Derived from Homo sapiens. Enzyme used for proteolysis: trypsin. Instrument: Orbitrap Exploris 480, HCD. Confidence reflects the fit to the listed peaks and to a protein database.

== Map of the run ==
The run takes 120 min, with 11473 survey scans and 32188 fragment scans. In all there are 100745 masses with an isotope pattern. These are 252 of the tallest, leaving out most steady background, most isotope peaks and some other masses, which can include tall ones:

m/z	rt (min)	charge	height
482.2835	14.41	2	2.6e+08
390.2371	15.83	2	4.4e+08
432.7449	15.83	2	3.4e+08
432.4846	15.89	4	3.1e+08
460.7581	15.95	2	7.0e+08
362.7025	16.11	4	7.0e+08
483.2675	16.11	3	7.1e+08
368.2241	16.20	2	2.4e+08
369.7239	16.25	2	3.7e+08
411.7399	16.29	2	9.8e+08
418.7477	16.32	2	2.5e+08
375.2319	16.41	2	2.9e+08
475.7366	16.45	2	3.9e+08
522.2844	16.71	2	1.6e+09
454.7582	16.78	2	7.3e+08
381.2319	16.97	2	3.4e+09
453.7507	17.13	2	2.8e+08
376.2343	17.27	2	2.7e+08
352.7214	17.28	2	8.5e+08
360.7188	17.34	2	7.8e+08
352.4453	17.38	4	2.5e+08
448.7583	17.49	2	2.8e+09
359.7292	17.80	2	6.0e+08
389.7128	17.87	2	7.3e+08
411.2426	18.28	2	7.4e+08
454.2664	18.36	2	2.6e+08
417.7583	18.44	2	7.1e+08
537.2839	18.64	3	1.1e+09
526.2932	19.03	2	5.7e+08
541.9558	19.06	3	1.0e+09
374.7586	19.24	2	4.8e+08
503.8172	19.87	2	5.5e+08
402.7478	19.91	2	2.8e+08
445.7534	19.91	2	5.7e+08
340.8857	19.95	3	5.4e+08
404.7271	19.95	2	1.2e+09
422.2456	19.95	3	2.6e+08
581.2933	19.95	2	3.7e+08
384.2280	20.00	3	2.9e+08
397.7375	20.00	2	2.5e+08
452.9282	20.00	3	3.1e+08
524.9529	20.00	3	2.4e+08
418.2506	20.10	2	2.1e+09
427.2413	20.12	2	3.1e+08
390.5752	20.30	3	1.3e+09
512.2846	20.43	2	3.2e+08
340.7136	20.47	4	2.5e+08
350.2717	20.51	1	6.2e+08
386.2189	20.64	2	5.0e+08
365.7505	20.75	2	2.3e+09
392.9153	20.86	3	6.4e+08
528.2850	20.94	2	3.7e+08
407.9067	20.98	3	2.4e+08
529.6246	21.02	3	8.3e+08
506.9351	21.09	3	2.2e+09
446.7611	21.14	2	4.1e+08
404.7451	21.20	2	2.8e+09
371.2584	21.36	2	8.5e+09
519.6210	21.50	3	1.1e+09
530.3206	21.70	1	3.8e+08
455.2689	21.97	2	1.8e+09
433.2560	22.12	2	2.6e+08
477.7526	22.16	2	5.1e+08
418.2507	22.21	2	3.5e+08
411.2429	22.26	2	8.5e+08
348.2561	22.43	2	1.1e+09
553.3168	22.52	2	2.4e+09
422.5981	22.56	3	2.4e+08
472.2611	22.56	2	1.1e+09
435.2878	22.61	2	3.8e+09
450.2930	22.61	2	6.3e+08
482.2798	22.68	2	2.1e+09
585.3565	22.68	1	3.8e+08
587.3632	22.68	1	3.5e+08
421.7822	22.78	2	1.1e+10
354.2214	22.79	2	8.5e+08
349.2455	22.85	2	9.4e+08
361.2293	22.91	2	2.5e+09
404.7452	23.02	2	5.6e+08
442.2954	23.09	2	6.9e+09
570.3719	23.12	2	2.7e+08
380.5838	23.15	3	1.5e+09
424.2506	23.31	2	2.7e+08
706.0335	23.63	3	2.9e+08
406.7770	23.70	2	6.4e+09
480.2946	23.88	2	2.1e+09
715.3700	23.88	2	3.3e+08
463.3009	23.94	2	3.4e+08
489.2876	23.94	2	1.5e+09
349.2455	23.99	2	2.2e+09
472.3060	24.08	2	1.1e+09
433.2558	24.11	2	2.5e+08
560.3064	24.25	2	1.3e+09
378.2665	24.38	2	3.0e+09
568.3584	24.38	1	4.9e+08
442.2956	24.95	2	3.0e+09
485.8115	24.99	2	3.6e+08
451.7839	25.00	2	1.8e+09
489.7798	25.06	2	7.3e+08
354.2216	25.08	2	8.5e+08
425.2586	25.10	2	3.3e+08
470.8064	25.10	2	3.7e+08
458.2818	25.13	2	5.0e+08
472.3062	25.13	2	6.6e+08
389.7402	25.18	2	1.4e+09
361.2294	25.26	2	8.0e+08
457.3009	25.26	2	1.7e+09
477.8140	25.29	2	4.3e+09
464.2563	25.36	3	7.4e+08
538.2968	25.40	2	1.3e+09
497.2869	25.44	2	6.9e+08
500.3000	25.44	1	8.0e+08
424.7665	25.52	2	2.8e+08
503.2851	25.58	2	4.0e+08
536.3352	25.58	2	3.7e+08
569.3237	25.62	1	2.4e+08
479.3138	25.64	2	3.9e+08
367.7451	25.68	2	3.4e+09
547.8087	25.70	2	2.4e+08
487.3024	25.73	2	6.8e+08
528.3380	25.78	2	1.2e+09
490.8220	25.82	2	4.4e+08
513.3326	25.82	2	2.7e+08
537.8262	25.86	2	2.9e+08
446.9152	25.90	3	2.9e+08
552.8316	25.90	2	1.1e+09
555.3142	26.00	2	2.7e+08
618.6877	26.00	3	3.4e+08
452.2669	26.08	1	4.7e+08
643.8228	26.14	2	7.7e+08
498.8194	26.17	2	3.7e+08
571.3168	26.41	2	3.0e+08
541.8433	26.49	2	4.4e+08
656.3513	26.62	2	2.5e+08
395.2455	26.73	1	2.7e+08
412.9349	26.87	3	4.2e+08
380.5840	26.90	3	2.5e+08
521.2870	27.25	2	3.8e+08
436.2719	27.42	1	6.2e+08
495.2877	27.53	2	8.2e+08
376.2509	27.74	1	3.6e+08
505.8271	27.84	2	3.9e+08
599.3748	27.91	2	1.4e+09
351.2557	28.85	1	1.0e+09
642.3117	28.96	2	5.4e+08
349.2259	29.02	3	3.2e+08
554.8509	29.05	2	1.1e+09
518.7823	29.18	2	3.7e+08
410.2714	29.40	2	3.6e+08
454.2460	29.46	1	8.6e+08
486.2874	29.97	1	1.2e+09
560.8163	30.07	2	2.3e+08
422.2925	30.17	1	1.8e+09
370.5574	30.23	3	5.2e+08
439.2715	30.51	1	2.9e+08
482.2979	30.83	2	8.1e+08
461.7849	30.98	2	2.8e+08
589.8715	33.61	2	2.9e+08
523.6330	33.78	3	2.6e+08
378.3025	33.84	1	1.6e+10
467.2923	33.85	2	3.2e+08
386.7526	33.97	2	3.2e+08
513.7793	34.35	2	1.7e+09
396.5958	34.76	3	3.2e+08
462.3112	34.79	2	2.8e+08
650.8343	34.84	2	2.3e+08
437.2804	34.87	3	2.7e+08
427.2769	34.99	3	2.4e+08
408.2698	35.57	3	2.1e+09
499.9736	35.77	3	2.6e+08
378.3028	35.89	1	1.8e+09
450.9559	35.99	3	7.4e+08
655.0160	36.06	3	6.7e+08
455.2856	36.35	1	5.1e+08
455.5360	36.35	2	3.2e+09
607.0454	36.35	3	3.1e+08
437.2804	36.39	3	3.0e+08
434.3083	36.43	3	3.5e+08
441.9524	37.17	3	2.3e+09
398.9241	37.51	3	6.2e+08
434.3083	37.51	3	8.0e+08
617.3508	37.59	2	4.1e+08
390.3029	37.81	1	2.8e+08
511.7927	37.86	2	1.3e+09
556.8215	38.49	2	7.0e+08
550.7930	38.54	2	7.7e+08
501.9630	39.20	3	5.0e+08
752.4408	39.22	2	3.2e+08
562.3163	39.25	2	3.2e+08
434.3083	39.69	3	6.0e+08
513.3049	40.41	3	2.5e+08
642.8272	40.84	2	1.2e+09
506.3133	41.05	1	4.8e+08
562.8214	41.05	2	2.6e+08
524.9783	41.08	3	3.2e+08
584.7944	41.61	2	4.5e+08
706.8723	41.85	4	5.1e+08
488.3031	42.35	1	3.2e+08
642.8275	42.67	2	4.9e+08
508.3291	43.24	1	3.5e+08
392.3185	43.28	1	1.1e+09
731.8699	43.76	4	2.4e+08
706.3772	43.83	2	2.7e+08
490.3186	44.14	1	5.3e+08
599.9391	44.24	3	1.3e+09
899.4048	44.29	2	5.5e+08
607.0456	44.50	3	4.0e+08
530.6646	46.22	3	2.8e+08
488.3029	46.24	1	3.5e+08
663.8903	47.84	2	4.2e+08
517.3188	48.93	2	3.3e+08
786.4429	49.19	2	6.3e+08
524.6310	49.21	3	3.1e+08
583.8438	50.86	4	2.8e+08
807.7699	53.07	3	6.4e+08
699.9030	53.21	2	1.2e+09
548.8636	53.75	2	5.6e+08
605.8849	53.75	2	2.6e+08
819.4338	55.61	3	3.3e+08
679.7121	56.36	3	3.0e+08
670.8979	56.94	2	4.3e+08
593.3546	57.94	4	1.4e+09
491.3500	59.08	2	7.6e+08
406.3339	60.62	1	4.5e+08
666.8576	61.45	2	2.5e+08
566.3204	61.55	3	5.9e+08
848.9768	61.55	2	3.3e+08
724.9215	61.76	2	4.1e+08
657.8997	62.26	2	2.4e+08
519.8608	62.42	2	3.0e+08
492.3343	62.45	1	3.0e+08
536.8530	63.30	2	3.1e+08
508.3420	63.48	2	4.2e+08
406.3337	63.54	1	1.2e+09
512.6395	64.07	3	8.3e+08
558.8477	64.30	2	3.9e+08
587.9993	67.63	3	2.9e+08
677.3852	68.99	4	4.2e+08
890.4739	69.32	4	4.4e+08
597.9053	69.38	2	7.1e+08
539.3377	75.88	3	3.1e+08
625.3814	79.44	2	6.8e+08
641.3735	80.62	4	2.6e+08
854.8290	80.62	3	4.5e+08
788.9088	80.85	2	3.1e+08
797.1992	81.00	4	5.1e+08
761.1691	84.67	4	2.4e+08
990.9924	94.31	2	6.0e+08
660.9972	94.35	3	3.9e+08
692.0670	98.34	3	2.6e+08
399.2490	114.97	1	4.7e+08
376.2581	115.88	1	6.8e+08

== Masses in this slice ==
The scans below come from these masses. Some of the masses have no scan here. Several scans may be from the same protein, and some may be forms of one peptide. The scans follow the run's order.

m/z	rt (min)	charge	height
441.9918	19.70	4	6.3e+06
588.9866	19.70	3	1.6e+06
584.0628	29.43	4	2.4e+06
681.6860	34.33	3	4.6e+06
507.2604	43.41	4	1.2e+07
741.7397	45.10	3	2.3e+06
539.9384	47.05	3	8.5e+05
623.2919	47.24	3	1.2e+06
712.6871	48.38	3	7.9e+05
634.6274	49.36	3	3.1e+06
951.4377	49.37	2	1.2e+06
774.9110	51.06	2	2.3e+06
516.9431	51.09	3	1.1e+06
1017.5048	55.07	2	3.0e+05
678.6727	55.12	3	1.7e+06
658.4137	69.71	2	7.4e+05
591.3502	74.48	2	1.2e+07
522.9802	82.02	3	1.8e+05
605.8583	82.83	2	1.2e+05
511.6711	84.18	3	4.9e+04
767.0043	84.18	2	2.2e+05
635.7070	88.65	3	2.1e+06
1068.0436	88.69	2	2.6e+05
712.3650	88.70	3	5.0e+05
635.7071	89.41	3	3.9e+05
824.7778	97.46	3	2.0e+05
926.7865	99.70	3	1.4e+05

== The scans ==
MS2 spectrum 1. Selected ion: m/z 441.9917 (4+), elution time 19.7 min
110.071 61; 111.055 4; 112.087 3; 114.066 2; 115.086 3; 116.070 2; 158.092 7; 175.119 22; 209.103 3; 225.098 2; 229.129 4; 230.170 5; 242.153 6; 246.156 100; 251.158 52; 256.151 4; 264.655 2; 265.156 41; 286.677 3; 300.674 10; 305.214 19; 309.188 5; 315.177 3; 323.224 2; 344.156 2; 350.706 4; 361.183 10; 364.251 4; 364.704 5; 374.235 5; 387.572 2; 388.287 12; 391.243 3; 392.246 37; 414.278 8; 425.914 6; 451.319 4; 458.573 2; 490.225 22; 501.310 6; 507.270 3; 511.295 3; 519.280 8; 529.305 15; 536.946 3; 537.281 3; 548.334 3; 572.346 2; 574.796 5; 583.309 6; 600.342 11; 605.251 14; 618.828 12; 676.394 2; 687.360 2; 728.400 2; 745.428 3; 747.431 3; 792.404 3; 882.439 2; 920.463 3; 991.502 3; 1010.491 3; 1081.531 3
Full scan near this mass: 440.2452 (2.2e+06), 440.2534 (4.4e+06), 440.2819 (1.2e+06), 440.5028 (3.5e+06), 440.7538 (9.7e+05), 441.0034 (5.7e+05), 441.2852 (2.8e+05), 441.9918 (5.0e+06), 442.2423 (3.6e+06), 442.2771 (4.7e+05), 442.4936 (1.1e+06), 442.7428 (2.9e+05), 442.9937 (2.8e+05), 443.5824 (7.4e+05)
Peak identities: {"175.119": "y1", "246.156": "y2", "361.183": "y3", "490.225": "y4", "605.251": "y5", "519.280": "y6(2+)", "583.309": "y7(2+)", "618.828": "y8(2+)", "687.360": "y9(2+)", "458.573": "y9(3+)", "392.246": "b1", "529.305": "b2", "265.156": "b2(2+)", "600.342": "b3", "300.674": "b3(2+)", "728.400": "b4", "364.704": "b4(2+)", "387.572": "b5(3+)", "425.914": "b6(3+)", "507.270": "b8(3+)", "158.092": "y1-NH3", "229.129": "y2-NH3", "344.156": "y3-NH3", "574.796": "y7-NH3(2+)", "511.295": "b2-H2O", "256.151": "b2-H2O(2+)", "364.251": "a1", "501.310": "a2", "572.346": "a3", "209.103": "int. HA", "548.334": "int. K[+304.2071]N[+0.9840]", "676.394": "int. QK[+304.2071]N[+0.9840]", "747.431": "int. AQK[+304.2071]N[+0.9840]", "792.404": "int. K[+304.2071]N[+0.9840]EN[+0.9840]", "110.071": "imm H", "112.087": "imm R-NH3", "305.214": "whole tag"}
Ranked matches:
  [+304.2071]-SHAQK[+304.2071]N[+0.9840]EN[+0.9840]AR 99%
Source protein: Myosin-9 (MYH9, P35579)

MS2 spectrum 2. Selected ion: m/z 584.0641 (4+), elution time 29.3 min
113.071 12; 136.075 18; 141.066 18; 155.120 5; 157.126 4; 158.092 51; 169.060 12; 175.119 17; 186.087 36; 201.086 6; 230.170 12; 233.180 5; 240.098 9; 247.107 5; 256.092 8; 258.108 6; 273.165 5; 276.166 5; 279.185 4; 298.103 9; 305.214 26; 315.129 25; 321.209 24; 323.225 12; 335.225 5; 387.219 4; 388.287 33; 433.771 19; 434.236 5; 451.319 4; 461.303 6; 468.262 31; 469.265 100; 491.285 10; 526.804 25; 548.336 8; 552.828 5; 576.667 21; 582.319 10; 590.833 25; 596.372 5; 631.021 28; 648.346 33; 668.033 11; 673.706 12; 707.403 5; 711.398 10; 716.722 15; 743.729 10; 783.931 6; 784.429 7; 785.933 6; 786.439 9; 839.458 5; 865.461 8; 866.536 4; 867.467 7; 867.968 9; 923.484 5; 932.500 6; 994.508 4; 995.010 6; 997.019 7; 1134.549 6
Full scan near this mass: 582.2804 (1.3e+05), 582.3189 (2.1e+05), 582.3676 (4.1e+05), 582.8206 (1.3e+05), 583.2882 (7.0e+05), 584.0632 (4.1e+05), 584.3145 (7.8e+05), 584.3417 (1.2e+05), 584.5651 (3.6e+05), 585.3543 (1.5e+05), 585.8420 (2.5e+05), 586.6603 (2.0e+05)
Peak identities: {"175.119": "y1", "276.166": "y2", "434.236": "y4", "866.536": "y5", "433.771": "y5(2+)", "491.285": "y6(2+)", "526.804": "y7(2+)", "590.833": "y8(2+)", "648.346": "y9(2+)", "576.667": "y10(3+)", "631.021": "y11(3+)", "673.706": "y12(3+)", "716.722": "y13(3+)", "186.087": "b2", "315.129": "b3", "582.319": "y8-NH3(2+)", "169.060": "b2-NH3", "298.103": "b3-NH3", "158.092": "a2", "201.086": "int. AE", "240.098": "int. EQ-H2O", "258.108": "int. EQ", "548.336": "int. K[+304.2071]D", "596.372": "int. YK[+304.2071]", "711.398": "int. YK[+304.2071]D", "839.458": "int. QYK[+304.2071]D", "136.075": "imm Y", "305.214": "whole tag"}
Ranked matches:
  NAEQYK[+304.2071]DQADK[+304.2071]ASTR 99%
Source protein: Myosin-9 (MYH9, P35579)

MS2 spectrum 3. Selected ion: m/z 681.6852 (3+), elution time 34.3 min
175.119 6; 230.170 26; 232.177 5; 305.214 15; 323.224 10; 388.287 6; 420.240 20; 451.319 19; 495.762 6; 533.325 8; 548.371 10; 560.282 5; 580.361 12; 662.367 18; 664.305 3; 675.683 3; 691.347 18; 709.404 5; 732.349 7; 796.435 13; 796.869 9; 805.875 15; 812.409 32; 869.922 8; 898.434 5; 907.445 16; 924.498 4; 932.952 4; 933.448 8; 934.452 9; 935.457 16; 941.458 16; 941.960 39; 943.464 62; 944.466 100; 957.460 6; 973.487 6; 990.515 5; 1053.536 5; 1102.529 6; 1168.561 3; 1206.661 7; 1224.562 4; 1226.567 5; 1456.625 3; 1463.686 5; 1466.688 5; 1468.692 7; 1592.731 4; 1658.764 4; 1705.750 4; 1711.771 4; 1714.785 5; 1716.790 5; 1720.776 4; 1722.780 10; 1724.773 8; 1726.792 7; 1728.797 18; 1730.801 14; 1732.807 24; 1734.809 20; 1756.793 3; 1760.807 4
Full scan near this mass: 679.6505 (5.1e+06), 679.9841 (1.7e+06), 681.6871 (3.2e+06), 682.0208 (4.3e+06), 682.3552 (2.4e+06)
Peak identities: {"451.319": "y1", "580.361": "y2", "709.404": "y3", "796.435": "y4", "924.498": "y5", "1053.536": "y6", "1168.561": "y7", "691.347": "y9(2+)", "812.409": "y11(2+)", "420.240": "b1", "533.325": "b2", "662.367": "b3", "990.515": "b6", "495.762": "b6(2+)", "560.282": "b7(2+)", "1463.686": "b10", "732.349": "b10(2+)", "1592.731": "b11", "796.869": "b11(2+)", "973.487": "b6-NH3", "1102.529": "b7-NH3", "675.683": "parent-H2O(3+)", "305.214": "whole tag"}
Ranked matches:
  [+304.2071]-DLQ[+0.9840]GRDEQSEEK[+304.2071] 99%
Source protein: Myosin-9 (MYH9, P35579)

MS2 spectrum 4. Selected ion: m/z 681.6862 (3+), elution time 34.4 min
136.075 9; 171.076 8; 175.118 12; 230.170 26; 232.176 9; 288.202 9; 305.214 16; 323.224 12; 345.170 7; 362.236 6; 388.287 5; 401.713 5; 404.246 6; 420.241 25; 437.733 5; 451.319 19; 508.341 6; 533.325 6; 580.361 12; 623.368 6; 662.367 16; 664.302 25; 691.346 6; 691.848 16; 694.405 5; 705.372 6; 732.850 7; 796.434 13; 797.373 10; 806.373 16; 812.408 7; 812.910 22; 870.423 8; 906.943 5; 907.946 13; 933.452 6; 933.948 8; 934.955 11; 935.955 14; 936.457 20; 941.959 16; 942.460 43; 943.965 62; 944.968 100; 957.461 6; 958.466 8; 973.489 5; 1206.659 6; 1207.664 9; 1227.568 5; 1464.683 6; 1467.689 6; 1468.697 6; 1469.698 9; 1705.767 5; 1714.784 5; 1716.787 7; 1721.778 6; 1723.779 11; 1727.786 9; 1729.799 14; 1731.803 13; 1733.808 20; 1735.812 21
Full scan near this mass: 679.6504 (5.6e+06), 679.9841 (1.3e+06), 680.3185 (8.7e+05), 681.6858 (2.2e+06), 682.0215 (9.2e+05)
Same precursor as scan 3 and at about the same time. The peaks in common include that scan's b1, b2, b3, y1, y2, y4, y9(2+) and y11(2+).
Peak identities: {"451.319": "y1", "580.361": "y2", "796.434": "y4", "691.346": "y9(2+)", "812.408": "y11(2+)", "420.241": "b1", "533.325": "b2", "662.367": "b3", "973.489": "b6-NH3", "305.214": "whole tag"}
Ranked matches:
  [+304.2071]-DLQ[+0.9840]GRDEQSEEK[+304.2071] 80%
Source protein: Myosin-9 (MYH9, P35579), if the peptide is right

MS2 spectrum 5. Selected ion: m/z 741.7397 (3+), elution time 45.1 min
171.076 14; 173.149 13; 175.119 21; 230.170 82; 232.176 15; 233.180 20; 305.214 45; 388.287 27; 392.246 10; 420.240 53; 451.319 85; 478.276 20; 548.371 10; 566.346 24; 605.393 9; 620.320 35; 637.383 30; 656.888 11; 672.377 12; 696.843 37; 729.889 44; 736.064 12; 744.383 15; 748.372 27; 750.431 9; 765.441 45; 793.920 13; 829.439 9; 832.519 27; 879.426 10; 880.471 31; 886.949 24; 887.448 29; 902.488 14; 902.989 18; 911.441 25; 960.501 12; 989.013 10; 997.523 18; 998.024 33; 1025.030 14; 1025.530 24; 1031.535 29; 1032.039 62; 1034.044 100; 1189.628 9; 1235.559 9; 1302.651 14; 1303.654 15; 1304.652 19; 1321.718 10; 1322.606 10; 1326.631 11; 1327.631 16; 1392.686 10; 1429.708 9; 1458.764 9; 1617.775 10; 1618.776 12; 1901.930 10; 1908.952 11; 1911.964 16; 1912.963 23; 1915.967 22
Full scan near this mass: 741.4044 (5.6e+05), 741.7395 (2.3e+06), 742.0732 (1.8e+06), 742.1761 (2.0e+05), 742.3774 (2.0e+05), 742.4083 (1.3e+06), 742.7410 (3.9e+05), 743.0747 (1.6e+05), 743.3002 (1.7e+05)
Peak identities: {"451.319": "y1", "566.346": "y2", "637.383": "y3", "765.441": "y4", "880.471": "y5", "656.888": "y6(2+)", "902.488": "y10(2+)", "420.240": "b1", "620.320": "b3", "748.372": "b4", "911.441": "b5", "672.377": "b6(2+)", "1458.764": "b7", "729.889": "b7(2+)", "793.920": "b8(2+)", "829.439": "b9(2+)", "886.949": "b10(2+)", "392.246": "a1", "736.064": "parent-NH3(3+)", "305.214": "whole tag", "887.448": "b10(2+) M+1", "902.989": "y10(2+) M+1"}
Ranked matches:
  [+304.2071]-N[+0.9840]AEQYK[+304.2071]DQADK[+304.2071] 99%
Source protein: Myosin-9 (MYH9, P35579)

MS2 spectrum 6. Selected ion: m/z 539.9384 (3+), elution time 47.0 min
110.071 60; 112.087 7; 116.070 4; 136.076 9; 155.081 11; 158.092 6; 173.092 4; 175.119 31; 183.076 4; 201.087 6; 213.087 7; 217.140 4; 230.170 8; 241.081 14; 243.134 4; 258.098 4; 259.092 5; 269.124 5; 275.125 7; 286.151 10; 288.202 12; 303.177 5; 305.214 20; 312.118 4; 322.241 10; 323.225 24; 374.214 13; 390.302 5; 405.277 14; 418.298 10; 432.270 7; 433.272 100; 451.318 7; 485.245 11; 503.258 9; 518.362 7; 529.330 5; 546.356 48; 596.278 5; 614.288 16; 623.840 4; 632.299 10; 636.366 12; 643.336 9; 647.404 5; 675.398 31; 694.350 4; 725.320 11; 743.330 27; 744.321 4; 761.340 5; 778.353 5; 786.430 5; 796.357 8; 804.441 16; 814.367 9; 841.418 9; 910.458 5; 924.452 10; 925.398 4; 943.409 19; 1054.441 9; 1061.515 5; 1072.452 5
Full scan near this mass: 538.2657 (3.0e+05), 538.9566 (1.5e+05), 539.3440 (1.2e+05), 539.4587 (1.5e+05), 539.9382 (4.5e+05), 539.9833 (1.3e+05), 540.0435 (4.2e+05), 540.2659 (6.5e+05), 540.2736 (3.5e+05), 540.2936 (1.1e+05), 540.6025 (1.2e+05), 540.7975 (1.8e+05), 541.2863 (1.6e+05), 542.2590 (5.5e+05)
Peak identities: no assignments
Ranked matches: unassigned

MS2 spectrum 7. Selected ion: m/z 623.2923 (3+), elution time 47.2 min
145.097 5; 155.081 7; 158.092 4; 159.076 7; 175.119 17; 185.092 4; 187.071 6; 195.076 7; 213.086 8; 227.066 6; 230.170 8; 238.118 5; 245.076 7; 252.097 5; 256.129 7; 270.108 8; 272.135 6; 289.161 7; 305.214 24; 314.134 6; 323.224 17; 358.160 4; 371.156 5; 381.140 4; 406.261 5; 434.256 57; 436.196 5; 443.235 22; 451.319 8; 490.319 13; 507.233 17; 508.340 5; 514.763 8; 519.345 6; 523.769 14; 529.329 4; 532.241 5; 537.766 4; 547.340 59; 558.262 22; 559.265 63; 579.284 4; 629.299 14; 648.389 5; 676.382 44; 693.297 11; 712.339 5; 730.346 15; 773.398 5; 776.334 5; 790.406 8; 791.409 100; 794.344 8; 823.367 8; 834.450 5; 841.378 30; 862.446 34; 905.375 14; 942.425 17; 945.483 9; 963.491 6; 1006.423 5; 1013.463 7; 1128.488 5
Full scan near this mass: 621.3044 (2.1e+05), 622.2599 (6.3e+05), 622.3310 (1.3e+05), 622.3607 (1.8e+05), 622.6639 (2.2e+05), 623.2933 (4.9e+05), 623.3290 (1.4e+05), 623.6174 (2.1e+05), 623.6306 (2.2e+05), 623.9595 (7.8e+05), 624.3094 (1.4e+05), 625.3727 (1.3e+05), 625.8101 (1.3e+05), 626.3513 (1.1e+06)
Peak identities: {"175.119": "y1", "289.161": "y2", "436.196": "y3", "507.233": "y4", "693.297": "y6", "794.344": "y7", "905.375": "y8", "1006.423": "y9", "434.256": "b1", "547.340": "b2", "676.382": "b3", "791.409": "b4", "862.446": "b5", "963.491": "b6", "158.092": "y1-NH3", "272.135": "y2-NH3", "443.235": "y4-CH4SO", "558.262": "y5-CH4SO", "629.299": "y6-CH4SO", "730.346": "y7-CH4SO", "776.334": "y7-H2O", "841.378": "y8-CH4SO", "942.425": "y9-CH4SO", "1013.463": "y10-CH4SO", "1128.488": "y11-CH4SO", "529.329": "b2-H2O", "773.398": "b4-H2O", "945.483": "b6-H2O", "406.261": "a1", "519.345": "a2", "648.389": "a3", "834.450": "a5", "159.076": "int. DA-CO", "185.092": "int. TE[-18.0106]-CO", "187.071": "int. DA", "195.076": "int. TE[-18.0106]-H2O", "213.086": "int. TE[-18.0106]", "227.066": "int. ED-H2O", "245.076": "int. ED", "314.134": "int. TE[-18.0106]T", "358.160": "int. LED", "305.214": "whole tag"}
Ranked matches:
  [+304.2071]-ELEDATE[-18.0106]TADAM[+15.9949]NR 75%
  [+304.2071]-ELEDATET[-18.0106]ADAM[+15.9949]NR 10%
Source protein: Myosin-9 (MYH9, P35579)

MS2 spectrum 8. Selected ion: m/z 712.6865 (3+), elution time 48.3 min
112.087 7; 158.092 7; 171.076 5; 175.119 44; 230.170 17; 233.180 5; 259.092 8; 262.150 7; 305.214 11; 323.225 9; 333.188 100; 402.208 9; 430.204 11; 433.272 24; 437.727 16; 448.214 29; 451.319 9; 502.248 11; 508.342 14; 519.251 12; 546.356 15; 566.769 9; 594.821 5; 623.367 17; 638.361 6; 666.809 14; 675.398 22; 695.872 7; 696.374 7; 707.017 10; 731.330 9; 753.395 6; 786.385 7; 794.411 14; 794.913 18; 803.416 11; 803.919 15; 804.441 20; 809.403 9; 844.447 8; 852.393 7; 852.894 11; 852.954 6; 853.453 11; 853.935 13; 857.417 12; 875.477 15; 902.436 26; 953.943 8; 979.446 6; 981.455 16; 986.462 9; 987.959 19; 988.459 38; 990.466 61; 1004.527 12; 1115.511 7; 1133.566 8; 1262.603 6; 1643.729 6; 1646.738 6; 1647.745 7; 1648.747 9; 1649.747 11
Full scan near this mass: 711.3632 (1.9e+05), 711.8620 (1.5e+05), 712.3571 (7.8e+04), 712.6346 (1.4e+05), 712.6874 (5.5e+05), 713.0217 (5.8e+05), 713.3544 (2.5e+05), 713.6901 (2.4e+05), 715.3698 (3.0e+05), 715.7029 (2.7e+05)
Peak identities: {"175.119": "y1", "262.150": "y2", "333.188": "y3", "448.214": "y4", "519.251": "y5", "803.416": "y7", "402.208": "y7(2+)", "437.727": "y8(2+)", "502.248": "y9(2+)", "566.769": "y10(2+)", "666.809": "y12(2+)", "731.330": "y13(2+)", "852.393": "y15(2+)", "433.272": "b1", "546.356": "b2", "675.398": "b3", "804.441": "b4", "875.477": "b5", "1004.527": "b6", "1133.566": "b7", "1262.603": "b8", "809.403": "b11(2+)", "902.436": "b13(2+)", "158.092": "y1-NH3", "430.204": "y4-H2O", "786.385": "y7-NH3", "857.417": "y8-NH3", "986.462": "y9-NH3", "1115.511": "y10-NH3", "707.017": "parent-NH3(3+)", "259.092": "int. EE", "112.087": "imm R-NH3", "305.214": "whole tag", "852.894": "y15(2+) M+1"}
Ranked matches:
  [+304.2071]-QLEEAEEEAQRAN[+0.9840]ASR 99%
Source protein: Myosin-9 (MYH9, P35579)

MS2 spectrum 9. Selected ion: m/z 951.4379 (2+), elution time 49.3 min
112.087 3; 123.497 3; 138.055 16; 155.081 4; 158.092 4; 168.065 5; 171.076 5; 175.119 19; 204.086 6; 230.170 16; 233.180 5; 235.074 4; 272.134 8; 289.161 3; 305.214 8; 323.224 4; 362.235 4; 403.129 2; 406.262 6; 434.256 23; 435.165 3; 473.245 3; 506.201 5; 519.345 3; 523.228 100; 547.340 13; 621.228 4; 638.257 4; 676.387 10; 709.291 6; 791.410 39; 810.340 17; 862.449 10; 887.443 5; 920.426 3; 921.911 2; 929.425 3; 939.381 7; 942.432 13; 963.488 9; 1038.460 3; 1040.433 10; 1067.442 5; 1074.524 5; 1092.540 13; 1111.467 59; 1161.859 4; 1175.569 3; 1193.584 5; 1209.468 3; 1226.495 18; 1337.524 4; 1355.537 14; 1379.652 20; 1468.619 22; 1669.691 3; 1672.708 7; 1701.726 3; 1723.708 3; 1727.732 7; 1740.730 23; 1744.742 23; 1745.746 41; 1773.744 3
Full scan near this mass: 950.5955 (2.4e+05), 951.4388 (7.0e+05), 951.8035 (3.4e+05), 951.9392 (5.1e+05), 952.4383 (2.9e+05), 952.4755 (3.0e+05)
Peak identities: {"175.119": "y1", "289.161": "y2", "523.228": "y4", "638.257": "y5", "709.291": "y6", "810.340": "y7", "939.381": "y8", "1040.433": "y9", "1111.467": "y10", "1226.495": "y11", "1355.537": "y12", "1468.619": "y13", "434.256": "b1", "547.340": "b2", "676.387": "b3", "791.410": "b4", "862.449": "b5", "963.488": "b6", "1092.540": "b7", "1193.584": "b8", "1379.652": "b10", "158.092": "y1-NH3", "272.134": "y2-NH3", "435.165": "y3-NH3", "506.201": "y4-NH3", "621.228": "y5-NH3", "1209.468": "y11-NH3", "1337.524": "y12-H2O", "1074.524": "b7-H2O", "1175.569": "b8-H2O", "406.262": "a1", "519.345": "a2", "942.432": "parent-H2O(2+)", "235.074": "int. AM[+31.9898]", "112.087": "imm R-NH3", "305.214": "whole tag"}
Ranked matches:
  [+304.2071]-ELEDATETADAM[+31.9898]NR 90%
Source protein: Myosin-9 (MYH9, P35579)

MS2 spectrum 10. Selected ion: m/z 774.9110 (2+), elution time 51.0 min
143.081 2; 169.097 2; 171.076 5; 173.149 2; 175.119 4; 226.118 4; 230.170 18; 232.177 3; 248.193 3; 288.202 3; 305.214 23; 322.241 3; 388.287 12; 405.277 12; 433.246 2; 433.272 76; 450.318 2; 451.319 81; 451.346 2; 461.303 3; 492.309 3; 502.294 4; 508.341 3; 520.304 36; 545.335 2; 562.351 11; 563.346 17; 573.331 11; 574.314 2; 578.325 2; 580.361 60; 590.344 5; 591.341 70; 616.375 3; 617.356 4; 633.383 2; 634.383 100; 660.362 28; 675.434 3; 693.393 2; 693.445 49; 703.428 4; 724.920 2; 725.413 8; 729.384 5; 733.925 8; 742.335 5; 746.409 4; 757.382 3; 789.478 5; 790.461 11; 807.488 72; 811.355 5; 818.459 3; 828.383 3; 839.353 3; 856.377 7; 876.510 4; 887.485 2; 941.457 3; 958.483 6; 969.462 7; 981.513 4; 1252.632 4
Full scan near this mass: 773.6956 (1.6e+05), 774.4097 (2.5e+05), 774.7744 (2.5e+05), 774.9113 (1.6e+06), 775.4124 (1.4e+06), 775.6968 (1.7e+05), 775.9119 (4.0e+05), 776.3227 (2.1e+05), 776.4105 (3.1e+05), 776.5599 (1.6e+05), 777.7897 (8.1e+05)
Peak identities: {"451.319": "y1", "580.361": "y2", "693.445": "y3", "807.488": "y4", "958.483": "y5", "433.272": "b1", "520.304": "b2", "591.341": "b3", "742.335": "b4", "856.377": "b5", "969.462": "b6", "562.351": "y2-H2O", "675.434": "y3-H2O", "789.478": "y4-H2O", "790.461": "y4-NH3", "941.457": "y5-NH3", "502.294": "b2-H2O", "573.331": "b3-H2O", "574.314": "b3-NH3", "839.353": "b5-NH3", "405.277": "a1", "492.309": "a2", "563.346": "a3", "828.383": "a5", "305.214": "whole tag"}
Ranked matches:
  [+304.2071]-QSAC[+47.9847]NLEK[+304.2071] 90%
Source protein: Myosin-9 (MYH9, P35579)

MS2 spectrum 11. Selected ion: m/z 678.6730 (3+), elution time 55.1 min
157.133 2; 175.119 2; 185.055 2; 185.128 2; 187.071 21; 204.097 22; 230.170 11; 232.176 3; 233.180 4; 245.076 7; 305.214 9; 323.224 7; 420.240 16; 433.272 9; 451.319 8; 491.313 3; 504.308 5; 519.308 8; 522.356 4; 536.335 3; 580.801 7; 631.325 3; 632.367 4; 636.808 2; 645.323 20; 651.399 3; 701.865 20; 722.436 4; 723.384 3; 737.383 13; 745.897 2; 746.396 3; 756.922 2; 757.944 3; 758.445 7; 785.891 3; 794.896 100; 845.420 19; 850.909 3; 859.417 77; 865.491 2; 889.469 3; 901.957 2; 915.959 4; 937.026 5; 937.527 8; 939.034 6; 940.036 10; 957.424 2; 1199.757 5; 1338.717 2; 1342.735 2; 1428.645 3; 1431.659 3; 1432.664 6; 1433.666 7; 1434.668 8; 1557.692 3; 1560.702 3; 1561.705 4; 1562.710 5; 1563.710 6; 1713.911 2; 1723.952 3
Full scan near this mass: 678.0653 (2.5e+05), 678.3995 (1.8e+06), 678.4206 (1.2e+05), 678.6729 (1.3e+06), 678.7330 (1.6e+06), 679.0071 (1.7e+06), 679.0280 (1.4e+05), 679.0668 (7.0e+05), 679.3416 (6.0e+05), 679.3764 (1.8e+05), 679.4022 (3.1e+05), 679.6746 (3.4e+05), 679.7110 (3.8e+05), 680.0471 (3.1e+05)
Peak identities: {"204.097": "y2", "433.272": "b1", "504.308": "b2", "632.367": "b3", "889.469": "b5", "580.801": "b7(2+)", "645.323": "b8(2+)", "701.865": "b9(2+)", "737.383": "b10(2+)", "794.896": "b11(2+)", "859.417": "b12(2+)", "915.959": "b13(2+)", "187.071": "y2-NH3", "636.808": "b8-NH3(2+)", "785.891": "b11-H2O(2+)", "850.909": "b12-NH3(2+)", "157.133": "int. LA-CO", "185.128": "int. LA", "245.076": "int. DE", "305.214": "whole tag"}
Ranked matches:
  [+304.2071]-QAQQERDELADEIAN 99%
Source protein: Myosin-9 (MYH9, P35579)

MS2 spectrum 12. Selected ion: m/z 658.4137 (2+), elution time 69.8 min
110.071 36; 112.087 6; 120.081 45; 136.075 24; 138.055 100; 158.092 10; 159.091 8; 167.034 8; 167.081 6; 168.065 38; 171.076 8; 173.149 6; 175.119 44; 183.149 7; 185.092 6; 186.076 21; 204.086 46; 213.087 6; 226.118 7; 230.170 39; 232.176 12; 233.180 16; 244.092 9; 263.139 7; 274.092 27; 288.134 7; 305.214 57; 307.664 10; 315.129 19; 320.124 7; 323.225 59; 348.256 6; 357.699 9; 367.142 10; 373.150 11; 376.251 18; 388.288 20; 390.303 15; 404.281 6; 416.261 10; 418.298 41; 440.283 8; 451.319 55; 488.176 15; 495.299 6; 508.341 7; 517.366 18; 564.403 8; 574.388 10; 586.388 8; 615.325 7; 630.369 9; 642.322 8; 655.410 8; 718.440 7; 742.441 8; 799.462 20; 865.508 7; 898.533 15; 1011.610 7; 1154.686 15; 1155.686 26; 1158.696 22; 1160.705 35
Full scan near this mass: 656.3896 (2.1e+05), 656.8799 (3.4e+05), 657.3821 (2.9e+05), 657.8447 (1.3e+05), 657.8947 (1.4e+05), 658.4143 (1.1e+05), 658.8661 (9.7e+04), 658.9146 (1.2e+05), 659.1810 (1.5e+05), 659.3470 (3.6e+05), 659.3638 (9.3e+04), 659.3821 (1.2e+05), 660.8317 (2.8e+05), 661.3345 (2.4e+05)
Peak identities: {"451.319": "y1", "655.410": "y3", "742.441": "y4", "799.462": "y5", "898.533": "y6", "418.298": "b1", "517.366": "b2", "574.388": "b3", "718.440": "b5", "865.508": "b6", "390.303": "a1", "120.081": "imm F", "305.214": "whole tag"}
Ranked matches:
  [+304.2071]-LVGSGFK[+304.2071] 99%
Source protein: Metalloreductase STEAP3 (STEAP3, Q658P3)

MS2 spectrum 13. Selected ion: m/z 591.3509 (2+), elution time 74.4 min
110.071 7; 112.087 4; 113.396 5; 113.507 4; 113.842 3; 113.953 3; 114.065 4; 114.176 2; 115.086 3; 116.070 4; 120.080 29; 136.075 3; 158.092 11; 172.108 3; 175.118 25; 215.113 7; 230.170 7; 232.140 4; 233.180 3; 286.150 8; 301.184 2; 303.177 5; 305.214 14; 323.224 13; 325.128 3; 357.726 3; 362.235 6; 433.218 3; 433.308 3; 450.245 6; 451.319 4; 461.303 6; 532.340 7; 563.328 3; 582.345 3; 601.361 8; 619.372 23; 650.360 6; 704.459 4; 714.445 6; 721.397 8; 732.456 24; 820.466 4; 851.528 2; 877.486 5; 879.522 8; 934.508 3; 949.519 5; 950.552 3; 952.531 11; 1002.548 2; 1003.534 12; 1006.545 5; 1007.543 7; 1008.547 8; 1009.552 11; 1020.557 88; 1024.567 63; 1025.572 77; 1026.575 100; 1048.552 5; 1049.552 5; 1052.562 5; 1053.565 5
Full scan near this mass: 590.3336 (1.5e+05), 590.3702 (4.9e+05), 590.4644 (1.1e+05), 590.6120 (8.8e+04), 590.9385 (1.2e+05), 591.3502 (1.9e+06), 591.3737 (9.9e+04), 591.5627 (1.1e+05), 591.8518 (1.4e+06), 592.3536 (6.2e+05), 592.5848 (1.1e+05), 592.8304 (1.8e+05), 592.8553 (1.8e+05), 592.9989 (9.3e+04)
Peak identities: {"175.118": "y1", "232.140": "y2", "303.177": "y3", "450.245": "y4", "563.328": "y5", "650.360": "y6", "721.397": "y7", "820.466": "y8", "362.235": "b1", "461.303": "b2", "532.340": "b3", "619.372": "b4", "732.456": "b5", "879.522": "b6", "950.552": "b7", "158.092": "y1-NH3", "215.113": "y2-NH3", "286.150": "y3-NH3", "433.218": "y4-NH3", "601.361": "b4-H2O", "714.445": "b5-H2O", "433.308": "a2", "704.459": "a5", "851.528": "a6", "582.345": "parent-H2O(2+)", "112.087": "imm R-NH3", "120.080": "imm F", "305.214": "whole tag"}
Ranked matches:
  [+304.2071]-GVASLFAGR 99%
Source protein: Cartilage acidic protein 1 (CRTAC1, Q9NQ79)

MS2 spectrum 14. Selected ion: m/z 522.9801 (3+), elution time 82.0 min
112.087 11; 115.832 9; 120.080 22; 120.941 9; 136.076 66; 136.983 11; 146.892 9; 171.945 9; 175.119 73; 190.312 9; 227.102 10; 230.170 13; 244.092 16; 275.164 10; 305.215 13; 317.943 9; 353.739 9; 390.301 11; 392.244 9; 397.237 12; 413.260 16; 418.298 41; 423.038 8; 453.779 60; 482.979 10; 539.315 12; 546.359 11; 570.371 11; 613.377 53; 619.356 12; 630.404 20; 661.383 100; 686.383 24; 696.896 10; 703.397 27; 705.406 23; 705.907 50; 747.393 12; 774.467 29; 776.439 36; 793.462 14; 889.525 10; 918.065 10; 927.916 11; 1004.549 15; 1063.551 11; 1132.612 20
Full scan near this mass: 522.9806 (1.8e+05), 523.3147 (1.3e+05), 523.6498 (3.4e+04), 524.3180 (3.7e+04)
Peak identities: {"175.119": "y1", "630.404": "y5", "793.462": "y6", "397.237": "y6(2+)", "453.779": "y7(2+)", "418.298": "b1", "546.359": "b2", "661.383": "b3", "774.467": "b4", "413.260": "y3-NH3", "613.377": "y5-NH3", "776.439": "y6-NH3", "889.525": "y7-NH3", "1004.549": "y8-NH3", "1132.612": "y9-NH3", "390.301": "a1", "244.092": "int. QD", "112.087": "imm R-NH3", "136.076": "imm Y", "305.215": "whole tag"}
Ranked matches:
  [+304.2071]-LQDLYSIVRR 95%
Source protein: Collagen alpha-1(XVIII) chain (COL18A1, P39060)

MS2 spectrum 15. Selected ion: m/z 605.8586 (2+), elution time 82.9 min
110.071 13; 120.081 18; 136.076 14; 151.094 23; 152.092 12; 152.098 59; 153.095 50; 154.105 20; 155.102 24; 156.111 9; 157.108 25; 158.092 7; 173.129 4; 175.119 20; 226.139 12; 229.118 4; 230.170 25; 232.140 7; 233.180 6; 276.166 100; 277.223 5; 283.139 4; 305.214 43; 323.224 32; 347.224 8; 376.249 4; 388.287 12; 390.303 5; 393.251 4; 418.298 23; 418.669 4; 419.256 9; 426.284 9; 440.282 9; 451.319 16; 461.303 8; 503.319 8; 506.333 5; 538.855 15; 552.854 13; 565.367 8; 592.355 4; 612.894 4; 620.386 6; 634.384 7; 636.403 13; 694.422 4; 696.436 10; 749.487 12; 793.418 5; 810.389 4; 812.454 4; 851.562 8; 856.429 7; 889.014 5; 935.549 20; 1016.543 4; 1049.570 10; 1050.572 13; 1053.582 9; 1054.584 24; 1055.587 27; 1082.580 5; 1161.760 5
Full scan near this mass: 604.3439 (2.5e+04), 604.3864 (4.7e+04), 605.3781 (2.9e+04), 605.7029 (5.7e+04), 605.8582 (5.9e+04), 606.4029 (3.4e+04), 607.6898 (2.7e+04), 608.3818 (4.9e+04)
Peak identities: {"175.119": "y1", "276.166": "y2", "793.418": "y7", "418.298": "b1", "565.367": "b2", "636.403": "b3", "749.487": "b4", "935.549": "b6", "157.108": "y1-H2O", "158.092": "y1-NH3", "390.303": "a1", "120.081": "imm F", "305.214": "whole tag"}
Ranked matches:
  [+304.2071]-LFALAN[+0.9840]TR 99%
Source protein: Leiomodin-1 (LMOD1, P29536)

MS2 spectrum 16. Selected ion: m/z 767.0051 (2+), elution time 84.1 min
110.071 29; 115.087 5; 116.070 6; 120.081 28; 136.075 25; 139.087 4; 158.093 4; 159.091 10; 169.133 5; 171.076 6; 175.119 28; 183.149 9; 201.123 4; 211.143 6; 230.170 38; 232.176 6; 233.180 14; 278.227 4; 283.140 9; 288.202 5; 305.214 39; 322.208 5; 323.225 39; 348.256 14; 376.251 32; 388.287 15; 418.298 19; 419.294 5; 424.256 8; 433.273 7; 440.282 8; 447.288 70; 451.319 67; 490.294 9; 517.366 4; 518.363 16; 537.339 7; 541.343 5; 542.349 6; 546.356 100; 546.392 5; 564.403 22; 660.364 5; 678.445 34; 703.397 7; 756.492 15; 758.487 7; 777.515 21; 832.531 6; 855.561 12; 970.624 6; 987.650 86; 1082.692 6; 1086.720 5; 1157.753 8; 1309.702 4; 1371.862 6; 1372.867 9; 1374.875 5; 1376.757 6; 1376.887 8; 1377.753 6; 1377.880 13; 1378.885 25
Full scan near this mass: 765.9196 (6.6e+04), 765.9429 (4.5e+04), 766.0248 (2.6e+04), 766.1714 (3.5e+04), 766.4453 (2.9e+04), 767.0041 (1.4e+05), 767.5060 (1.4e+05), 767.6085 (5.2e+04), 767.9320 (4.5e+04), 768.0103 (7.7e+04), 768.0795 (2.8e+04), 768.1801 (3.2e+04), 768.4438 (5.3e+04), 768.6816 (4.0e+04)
Peak identities: {"451.319": "y1", "564.403": "y2", "678.445": "y3", "777.515": "y4", "987.650": "y6", "1086.720": "y7", "1157.753": "y8", "376.251": "b1", "447.288": "b2", "546.356": "b3", "756.492": "b5", "855.561": "b6", "1082.692": "b8", "546.392": "y2-H2O", "970.624": "y6-NH3", "348.256": "a1", "419.294": "a2", "518.363": "a3", "758.487": "parent-NH3(2+)", "183.149": "int. PI-CO", "211.143": "int. PI", "424.256": "int. PIVN", "440.282": "int. IVNL", "537.339": "int. PIVNL", "305.214": "whole tag"}
Ranked matches:
  [+304.2071]-AAVPIVNLK[+304.2071] 99%
Source protein: Collagen alpha-1(XVIII) chain (COL18A1, P39060)

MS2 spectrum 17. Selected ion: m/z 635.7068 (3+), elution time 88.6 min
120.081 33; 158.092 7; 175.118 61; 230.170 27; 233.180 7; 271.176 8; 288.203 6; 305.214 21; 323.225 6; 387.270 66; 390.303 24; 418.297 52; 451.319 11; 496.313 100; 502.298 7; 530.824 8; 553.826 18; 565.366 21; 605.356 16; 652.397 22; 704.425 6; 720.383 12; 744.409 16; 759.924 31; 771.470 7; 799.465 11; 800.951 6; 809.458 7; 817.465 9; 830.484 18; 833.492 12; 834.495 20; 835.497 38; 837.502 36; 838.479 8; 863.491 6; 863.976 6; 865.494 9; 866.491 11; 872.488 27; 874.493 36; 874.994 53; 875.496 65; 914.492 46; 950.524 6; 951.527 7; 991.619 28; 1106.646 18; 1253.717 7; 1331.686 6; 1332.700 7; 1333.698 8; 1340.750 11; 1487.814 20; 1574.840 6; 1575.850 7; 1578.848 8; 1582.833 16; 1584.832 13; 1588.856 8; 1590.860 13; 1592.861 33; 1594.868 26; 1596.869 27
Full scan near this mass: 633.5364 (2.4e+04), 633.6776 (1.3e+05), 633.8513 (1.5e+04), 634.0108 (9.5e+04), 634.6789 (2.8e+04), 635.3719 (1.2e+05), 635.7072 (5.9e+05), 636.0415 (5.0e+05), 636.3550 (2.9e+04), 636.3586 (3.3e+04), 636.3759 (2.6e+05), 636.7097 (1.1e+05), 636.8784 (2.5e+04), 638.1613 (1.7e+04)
Peak identities: {"175.118": "y1", "288.203": "y2", "387.270": "y3", "502.298": "y4", "991.619": "y6", "496.313": "y6(2+)", "1106.646": "y7", "553.826": "y7(2+)", "1253.717": "y8", "1340.750": "y9", "1487.814": "y10", "744.409": "y10(2+)", "418.297": "b1", "565.366": "b2", "652.397": "b3", "799.465": "b4", "914.492": "b5", "759.924": "b8(2+)", "809.458": "b9(2+)", "158.092": "y1-NH3", "271.176": "y2-NH3", "800.951": "b9-NH3(2+)", "390.303": "a1", "771.470": "a4", "605.356": "int. DGK[+304.2071]", "704.425": "int. GK[+304.2071]DV", "720.383": "int. DGK[+304.2071]D", "120.081": "imm F", "305.214": "whole tag"}
Ranked matches:
  [+304.2071]-IFSFDGK[+304.2071]DVLR 99%
Source protein: Collagen alpha-1(XVIII) chain (COL18A1, P39060)

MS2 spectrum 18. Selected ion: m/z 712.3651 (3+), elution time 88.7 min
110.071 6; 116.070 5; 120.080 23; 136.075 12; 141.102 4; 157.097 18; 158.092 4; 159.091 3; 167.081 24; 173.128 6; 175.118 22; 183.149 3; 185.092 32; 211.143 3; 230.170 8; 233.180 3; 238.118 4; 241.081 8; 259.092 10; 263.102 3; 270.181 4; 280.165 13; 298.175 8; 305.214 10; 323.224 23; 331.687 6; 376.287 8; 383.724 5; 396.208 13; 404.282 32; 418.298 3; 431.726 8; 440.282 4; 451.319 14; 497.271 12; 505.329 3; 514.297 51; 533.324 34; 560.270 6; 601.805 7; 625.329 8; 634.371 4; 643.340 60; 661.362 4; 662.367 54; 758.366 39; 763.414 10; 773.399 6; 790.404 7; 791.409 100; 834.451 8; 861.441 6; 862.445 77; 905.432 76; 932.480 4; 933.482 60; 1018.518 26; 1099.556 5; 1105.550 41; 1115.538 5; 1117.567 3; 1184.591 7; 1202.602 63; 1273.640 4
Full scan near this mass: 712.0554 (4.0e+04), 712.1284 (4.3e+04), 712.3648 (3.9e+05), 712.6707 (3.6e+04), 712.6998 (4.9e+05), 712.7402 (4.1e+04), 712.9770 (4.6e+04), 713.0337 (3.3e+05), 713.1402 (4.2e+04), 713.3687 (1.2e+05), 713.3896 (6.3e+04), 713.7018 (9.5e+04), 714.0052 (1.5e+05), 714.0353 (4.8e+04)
Peak identities: {"175.118": "y1", "514.297": "y4", "643.340": "y5", "758.366": "y6", "905.432": "y7", "1018.518": "y8", "1105.550": "y9", "1202.602": "y10", "601.805": "y10(2+)", "1273.640": "y11", "404.282": "b1", "533.324": "b2", "662.367": "b3", "791.409": "b4", "862.445": "b5", "933.482": "b6", "1117.567": "b8", "158.092": "y1-NH3", "497.271": "y4-NH3", "625.329": "y5-H2O", "1184.591": "y10-H2O", "773.399": "b4-H2O", "1099.556": "b8-H2O", "376.287": "a1", "505.329": "a2", "634.371": "a3", "763.414": "a4", "834.451": "a5", "157.097": "int. PS-CO", "167.081": "int. PS-H2O", "183.149": "int. PL-CO", "185.092": "int. PS", "211.143": "int. PL", "241.081": "int. EE-H2O", "259.092": "int. EE", "263.102": "int. FD", "280.165": "int. PSI-H2O", "298.175": "int. PSI", "560.270": "int. PSIFD", "120.080": "imm F", "305.214": "whole tag"}
Ranked matches:
  [+304.2071]-VEEEAAPSIFDEPLER 99%
Source protein: Leiomodin-1 (LMOD1, P29536)

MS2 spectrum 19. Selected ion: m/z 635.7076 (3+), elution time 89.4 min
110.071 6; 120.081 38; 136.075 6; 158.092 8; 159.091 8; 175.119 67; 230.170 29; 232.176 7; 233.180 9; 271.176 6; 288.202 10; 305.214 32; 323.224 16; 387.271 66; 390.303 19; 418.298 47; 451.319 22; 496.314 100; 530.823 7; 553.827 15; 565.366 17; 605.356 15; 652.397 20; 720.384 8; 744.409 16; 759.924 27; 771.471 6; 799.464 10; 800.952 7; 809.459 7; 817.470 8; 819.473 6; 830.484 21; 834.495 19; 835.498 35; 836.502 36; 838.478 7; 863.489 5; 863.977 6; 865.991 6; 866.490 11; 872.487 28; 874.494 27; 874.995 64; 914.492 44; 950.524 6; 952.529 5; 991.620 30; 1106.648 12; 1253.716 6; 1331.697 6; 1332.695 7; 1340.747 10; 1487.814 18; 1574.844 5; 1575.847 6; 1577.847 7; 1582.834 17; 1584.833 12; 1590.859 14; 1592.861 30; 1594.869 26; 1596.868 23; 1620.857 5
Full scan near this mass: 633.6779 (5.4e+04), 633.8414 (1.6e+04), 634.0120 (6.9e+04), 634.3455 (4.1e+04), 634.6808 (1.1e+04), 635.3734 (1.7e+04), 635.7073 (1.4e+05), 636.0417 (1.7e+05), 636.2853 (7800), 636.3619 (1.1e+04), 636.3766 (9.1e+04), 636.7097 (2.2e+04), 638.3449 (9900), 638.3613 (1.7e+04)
Same precursor as scan 17. Recurring here: scan 17's y6, y6(2+), y7, y7(2+), y8, y9, y10 and y10(2+).
Peak identities: {"175.119": "y1", "288.202": "y2", "387.271": "y3", "991.620": "y6", "496.314": "y6(2+)", "1106.648": "y7", "553.827": "y7(2+)", "1253.716": "y8", "1340.747": "y9", "1487.814": "y10", "744.409": "y10(2+)", "418.298": "b1", "565.366": "b2", "652.397": "b3", "799.464": "b4", "914.492": "b5", "759.924": "b8(2+)", "809.459": "b9(2+)", "158.092": "y1-NH3", "271.176": "y2-NH3", "800.952": "b9-NH3(2+)", "390.303": "a1", "771.471": "a4", "605.356": "int. DGK[+304.2071]", "720.384": "int. DGK[+304.2071]D", "120.081": "imm F", "305.214": "whole tag"}
Ranked matches:
  [+304.2071]-IFSFDGK[+304.2071]DVLR 99%
Source protein: Collagen alpha-1(XVIII) chain (COL18A1, P39060)

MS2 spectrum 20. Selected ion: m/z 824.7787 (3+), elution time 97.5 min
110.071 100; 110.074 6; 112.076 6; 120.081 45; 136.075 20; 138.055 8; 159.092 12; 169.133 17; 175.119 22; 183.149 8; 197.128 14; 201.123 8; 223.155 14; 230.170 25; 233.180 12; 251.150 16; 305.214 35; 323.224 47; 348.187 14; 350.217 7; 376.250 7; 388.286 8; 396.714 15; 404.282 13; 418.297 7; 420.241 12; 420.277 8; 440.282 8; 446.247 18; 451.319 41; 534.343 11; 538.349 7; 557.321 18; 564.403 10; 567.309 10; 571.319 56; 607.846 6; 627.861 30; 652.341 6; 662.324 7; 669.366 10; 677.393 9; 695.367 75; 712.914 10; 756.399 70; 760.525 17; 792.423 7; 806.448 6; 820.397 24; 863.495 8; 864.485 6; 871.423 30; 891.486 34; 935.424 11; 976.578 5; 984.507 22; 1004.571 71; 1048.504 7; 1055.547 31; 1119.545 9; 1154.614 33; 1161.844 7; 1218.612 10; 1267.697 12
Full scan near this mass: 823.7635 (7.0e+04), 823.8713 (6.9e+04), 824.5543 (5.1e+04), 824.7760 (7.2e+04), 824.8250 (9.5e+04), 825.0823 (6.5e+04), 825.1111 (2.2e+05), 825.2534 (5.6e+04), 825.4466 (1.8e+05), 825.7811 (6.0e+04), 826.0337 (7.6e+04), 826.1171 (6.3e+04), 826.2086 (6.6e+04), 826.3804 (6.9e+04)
Peak identities: {"175.119": "y1", "820.397": "y8", "935.424": "y9", "1048.504": "y10", "1119.545": "y11", "1218.612": "y12", "420.241": "b1", "567.309": "b2", "695.367": "b3", "792.423": "b4", "891.486": "b5", "1004.571": "b6", "571.319": "b7(2+)", "627.861": "b8(2+)", "677.393": "b9(2+)", "712.914": "b10(2+)", "669.366": "y7-CH4SO", "756.399": "y8-CH4SO", "871.423": "y9-CH4SO", "984.507": "y10-CH4SO", "1055.547": "y11-CH4SO", "1154.614": "y12-CH4SO", "1267.697": "y13-CH4SO", "863.495": "a5", "976.578": "a6", "169.133": "int. PV-CO", "197.128": "int. PV", "201.123": "int. LS", "223.155": "int. LH-CO", "251.150": "int. LH", "350.217": "int. VLH", "110.071": "imm H", "120.081": "imm F", "305.214": "whole tag"}
Ranked matches:
  [+304.2071]-DFQPVLHLVALN[+0.9840]SPLSGGM[+15.9949]R 75%
  [+304.2071]-DFQPVLHLVALN[+0.9840]SP[+15.9949]LSGGMR 25%
Source protein: Collagen alpha-1(XVIII) chain (COL18A1, P39060)

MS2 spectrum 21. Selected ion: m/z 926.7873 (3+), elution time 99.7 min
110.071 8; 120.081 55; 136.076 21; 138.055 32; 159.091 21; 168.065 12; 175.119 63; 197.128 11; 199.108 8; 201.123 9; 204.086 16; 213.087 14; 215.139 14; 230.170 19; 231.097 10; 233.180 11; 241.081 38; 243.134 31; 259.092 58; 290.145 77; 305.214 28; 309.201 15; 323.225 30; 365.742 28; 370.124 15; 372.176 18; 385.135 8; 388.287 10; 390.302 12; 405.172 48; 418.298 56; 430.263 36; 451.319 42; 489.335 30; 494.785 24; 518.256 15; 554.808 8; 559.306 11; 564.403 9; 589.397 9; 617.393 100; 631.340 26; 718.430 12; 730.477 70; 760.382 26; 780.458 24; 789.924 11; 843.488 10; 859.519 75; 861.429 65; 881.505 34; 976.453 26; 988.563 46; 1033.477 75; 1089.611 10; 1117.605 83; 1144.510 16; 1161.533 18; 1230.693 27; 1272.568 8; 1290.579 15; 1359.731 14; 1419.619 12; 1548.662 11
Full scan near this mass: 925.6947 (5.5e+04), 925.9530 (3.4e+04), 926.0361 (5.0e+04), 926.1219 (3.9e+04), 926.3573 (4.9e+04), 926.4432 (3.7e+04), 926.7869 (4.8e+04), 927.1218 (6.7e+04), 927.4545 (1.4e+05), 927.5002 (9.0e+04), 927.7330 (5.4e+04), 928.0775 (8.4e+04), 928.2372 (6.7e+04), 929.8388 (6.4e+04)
Peak identities: {"175.119": "y1", "290.145": "y2", "405.172": "y3", "518.256": "y4", "631.340": "y5", "760.382": "y6", "861.429": "y7", "976.453": "y8", "1033.477": "y9", "1161.533": "y10", "1290.579": "y11", "1419.619": "y12", "1548.662": "y13", "418.298": "b1", "489.335": "b2", "617.393": "b3", "730.477": "b4", "859.519": "b5", "988.563": "b6", "1117.605": "b7", "1230.693": "b8", "1359.731": "b9", "1144.510": "y10-NH3", "1272.568": "y11-H2O", "390.302": "a1", "589.397": "a3", "1089.611": "a7", "213.087": "int. TE-H2O", "215.139": "int. LE-CO", "231.097": "int. TE", "241.081": "int. EE-H2O", "243.134": "int. LE", "259.092": "int. EE", "372.176": "int. LEE", "305.214": "whole tag"}
Ranked matches:
  [+304.2071]-IAQLEEELEEEQGN[+0.9840]TELIN[+0.9840]DR 99%
Source protein: Myosin-9 (MYH9, P35579)

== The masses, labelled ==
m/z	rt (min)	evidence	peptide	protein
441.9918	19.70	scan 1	[+304.2071]-SHAQK[+304.2071]N[+0.9840]EN[+0.9840]AR	MYH9
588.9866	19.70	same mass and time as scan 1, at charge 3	[+304.2071]-SHAQK[+304.2071]N[+0.9840]EN[+0.9840]AR	MYH9
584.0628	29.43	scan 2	NAEQYK[+304.2071]DQADK[+304.2071]ASTR	MYH9
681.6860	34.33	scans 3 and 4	[+304.2071]-DLQ[+0.9840]GRDEQSEEK[+304.2071]	MYH9
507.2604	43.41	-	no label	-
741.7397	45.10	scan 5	[+304.2071]-N[+0.9840]AEQYK[+304.2071]DQADK[+304.2071]	MYH9
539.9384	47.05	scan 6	no label	-
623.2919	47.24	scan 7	[+304.2071]-ELEDATE[-18.0106]TADAM[+15.9949]NR (site uncertain)	MYH9
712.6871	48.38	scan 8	[+304.2071]-QLEEAEEEAQRAN[+0.9840]ASR	MYH9
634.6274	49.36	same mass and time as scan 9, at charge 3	[+304.2071]-ELEDATETADAM[+31.9898]NR	MYH9
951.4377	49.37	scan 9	[+304.2071]-ELEDATETADAM[+31.9898]NR	MYH9
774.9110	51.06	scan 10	[+304.2071]-QSAC[+47.9847]NLEK[+304.2071]	MYH9
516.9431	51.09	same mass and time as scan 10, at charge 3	[+304.2071]-QSAC[+47.9847]NLEK[+304.2071]	MYH9
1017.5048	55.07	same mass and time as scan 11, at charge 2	[+304.2071]-QAQQERDELADEIAN	MYH9
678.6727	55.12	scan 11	[+304.2071]-QAQQERDELADEIAN	MYH9
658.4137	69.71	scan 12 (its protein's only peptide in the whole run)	[+304.2071]-LVGSGFK[+304.2071]	STEAP3 (rests on one peptide)
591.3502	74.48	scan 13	[+304.2071]-GVASLFAGR	CRTAC1
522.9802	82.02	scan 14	[+304.2071]-LQDLYSIVRR	COL18A1
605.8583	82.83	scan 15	[+304.2071]-LFALAN[+0.9840]TR	LMOD1
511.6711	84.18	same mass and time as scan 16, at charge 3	[+304.2071]-AAVPIVNLK[+304.2071]	COL18A1
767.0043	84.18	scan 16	[+304.2071]-AAVPIVNLK[+304.2071]	COL18A1
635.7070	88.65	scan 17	[+304.2071]-IFSFDGK[+304.2071]DVLR	COL18A1
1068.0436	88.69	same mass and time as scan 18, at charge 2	[+304.2071]-VEEEAAPSIFDEPLER	LMOD1
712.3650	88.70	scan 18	[+304.2071]-VEEEAAPSIFDEPLER	LMOD1
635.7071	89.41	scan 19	[+304.2071]-IFSFDGK[+304.2071]DVLR	COL18A1
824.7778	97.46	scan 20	[+304.2071]-DFQPVLHLVALN[+0.9840]SPLSGGM[+15.9949]R (site uncertain)	COL18A1
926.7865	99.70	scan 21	[+304.2071]-IAQLEEELEEEQGN[+0.9840]TELIN[+0.9840]DR	MYH9

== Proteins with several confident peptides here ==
- Scans 1, 2, 3, 5, 7, 8, 9, 10, 11 and 21: 9 peptides of Myosin-9 (MYH9, P35579). These scans cover residues 1434-1441, 1572-1583, 1698-1712, 1731-1751, 1771-1780, 1857-1871, 1878-1893 and 1899-1912 of its 1960 residues. Scan 4 may belong here too.
- Scans 14, 16, 17, 19 and 20: 4 peptides of Collagen alpha-1(XVIII) chain (COL18A1, P39060). These scans cover residues 1576-1595, 1625-1634, 1638-1646 and 1671-1681 of its 1754 residues.
- Scans 15 and 18: 2 peptides of Leiomodin-1 (LMOD1, P29536). These scans cover residues 309-324 and 363-370 of its 600 residues.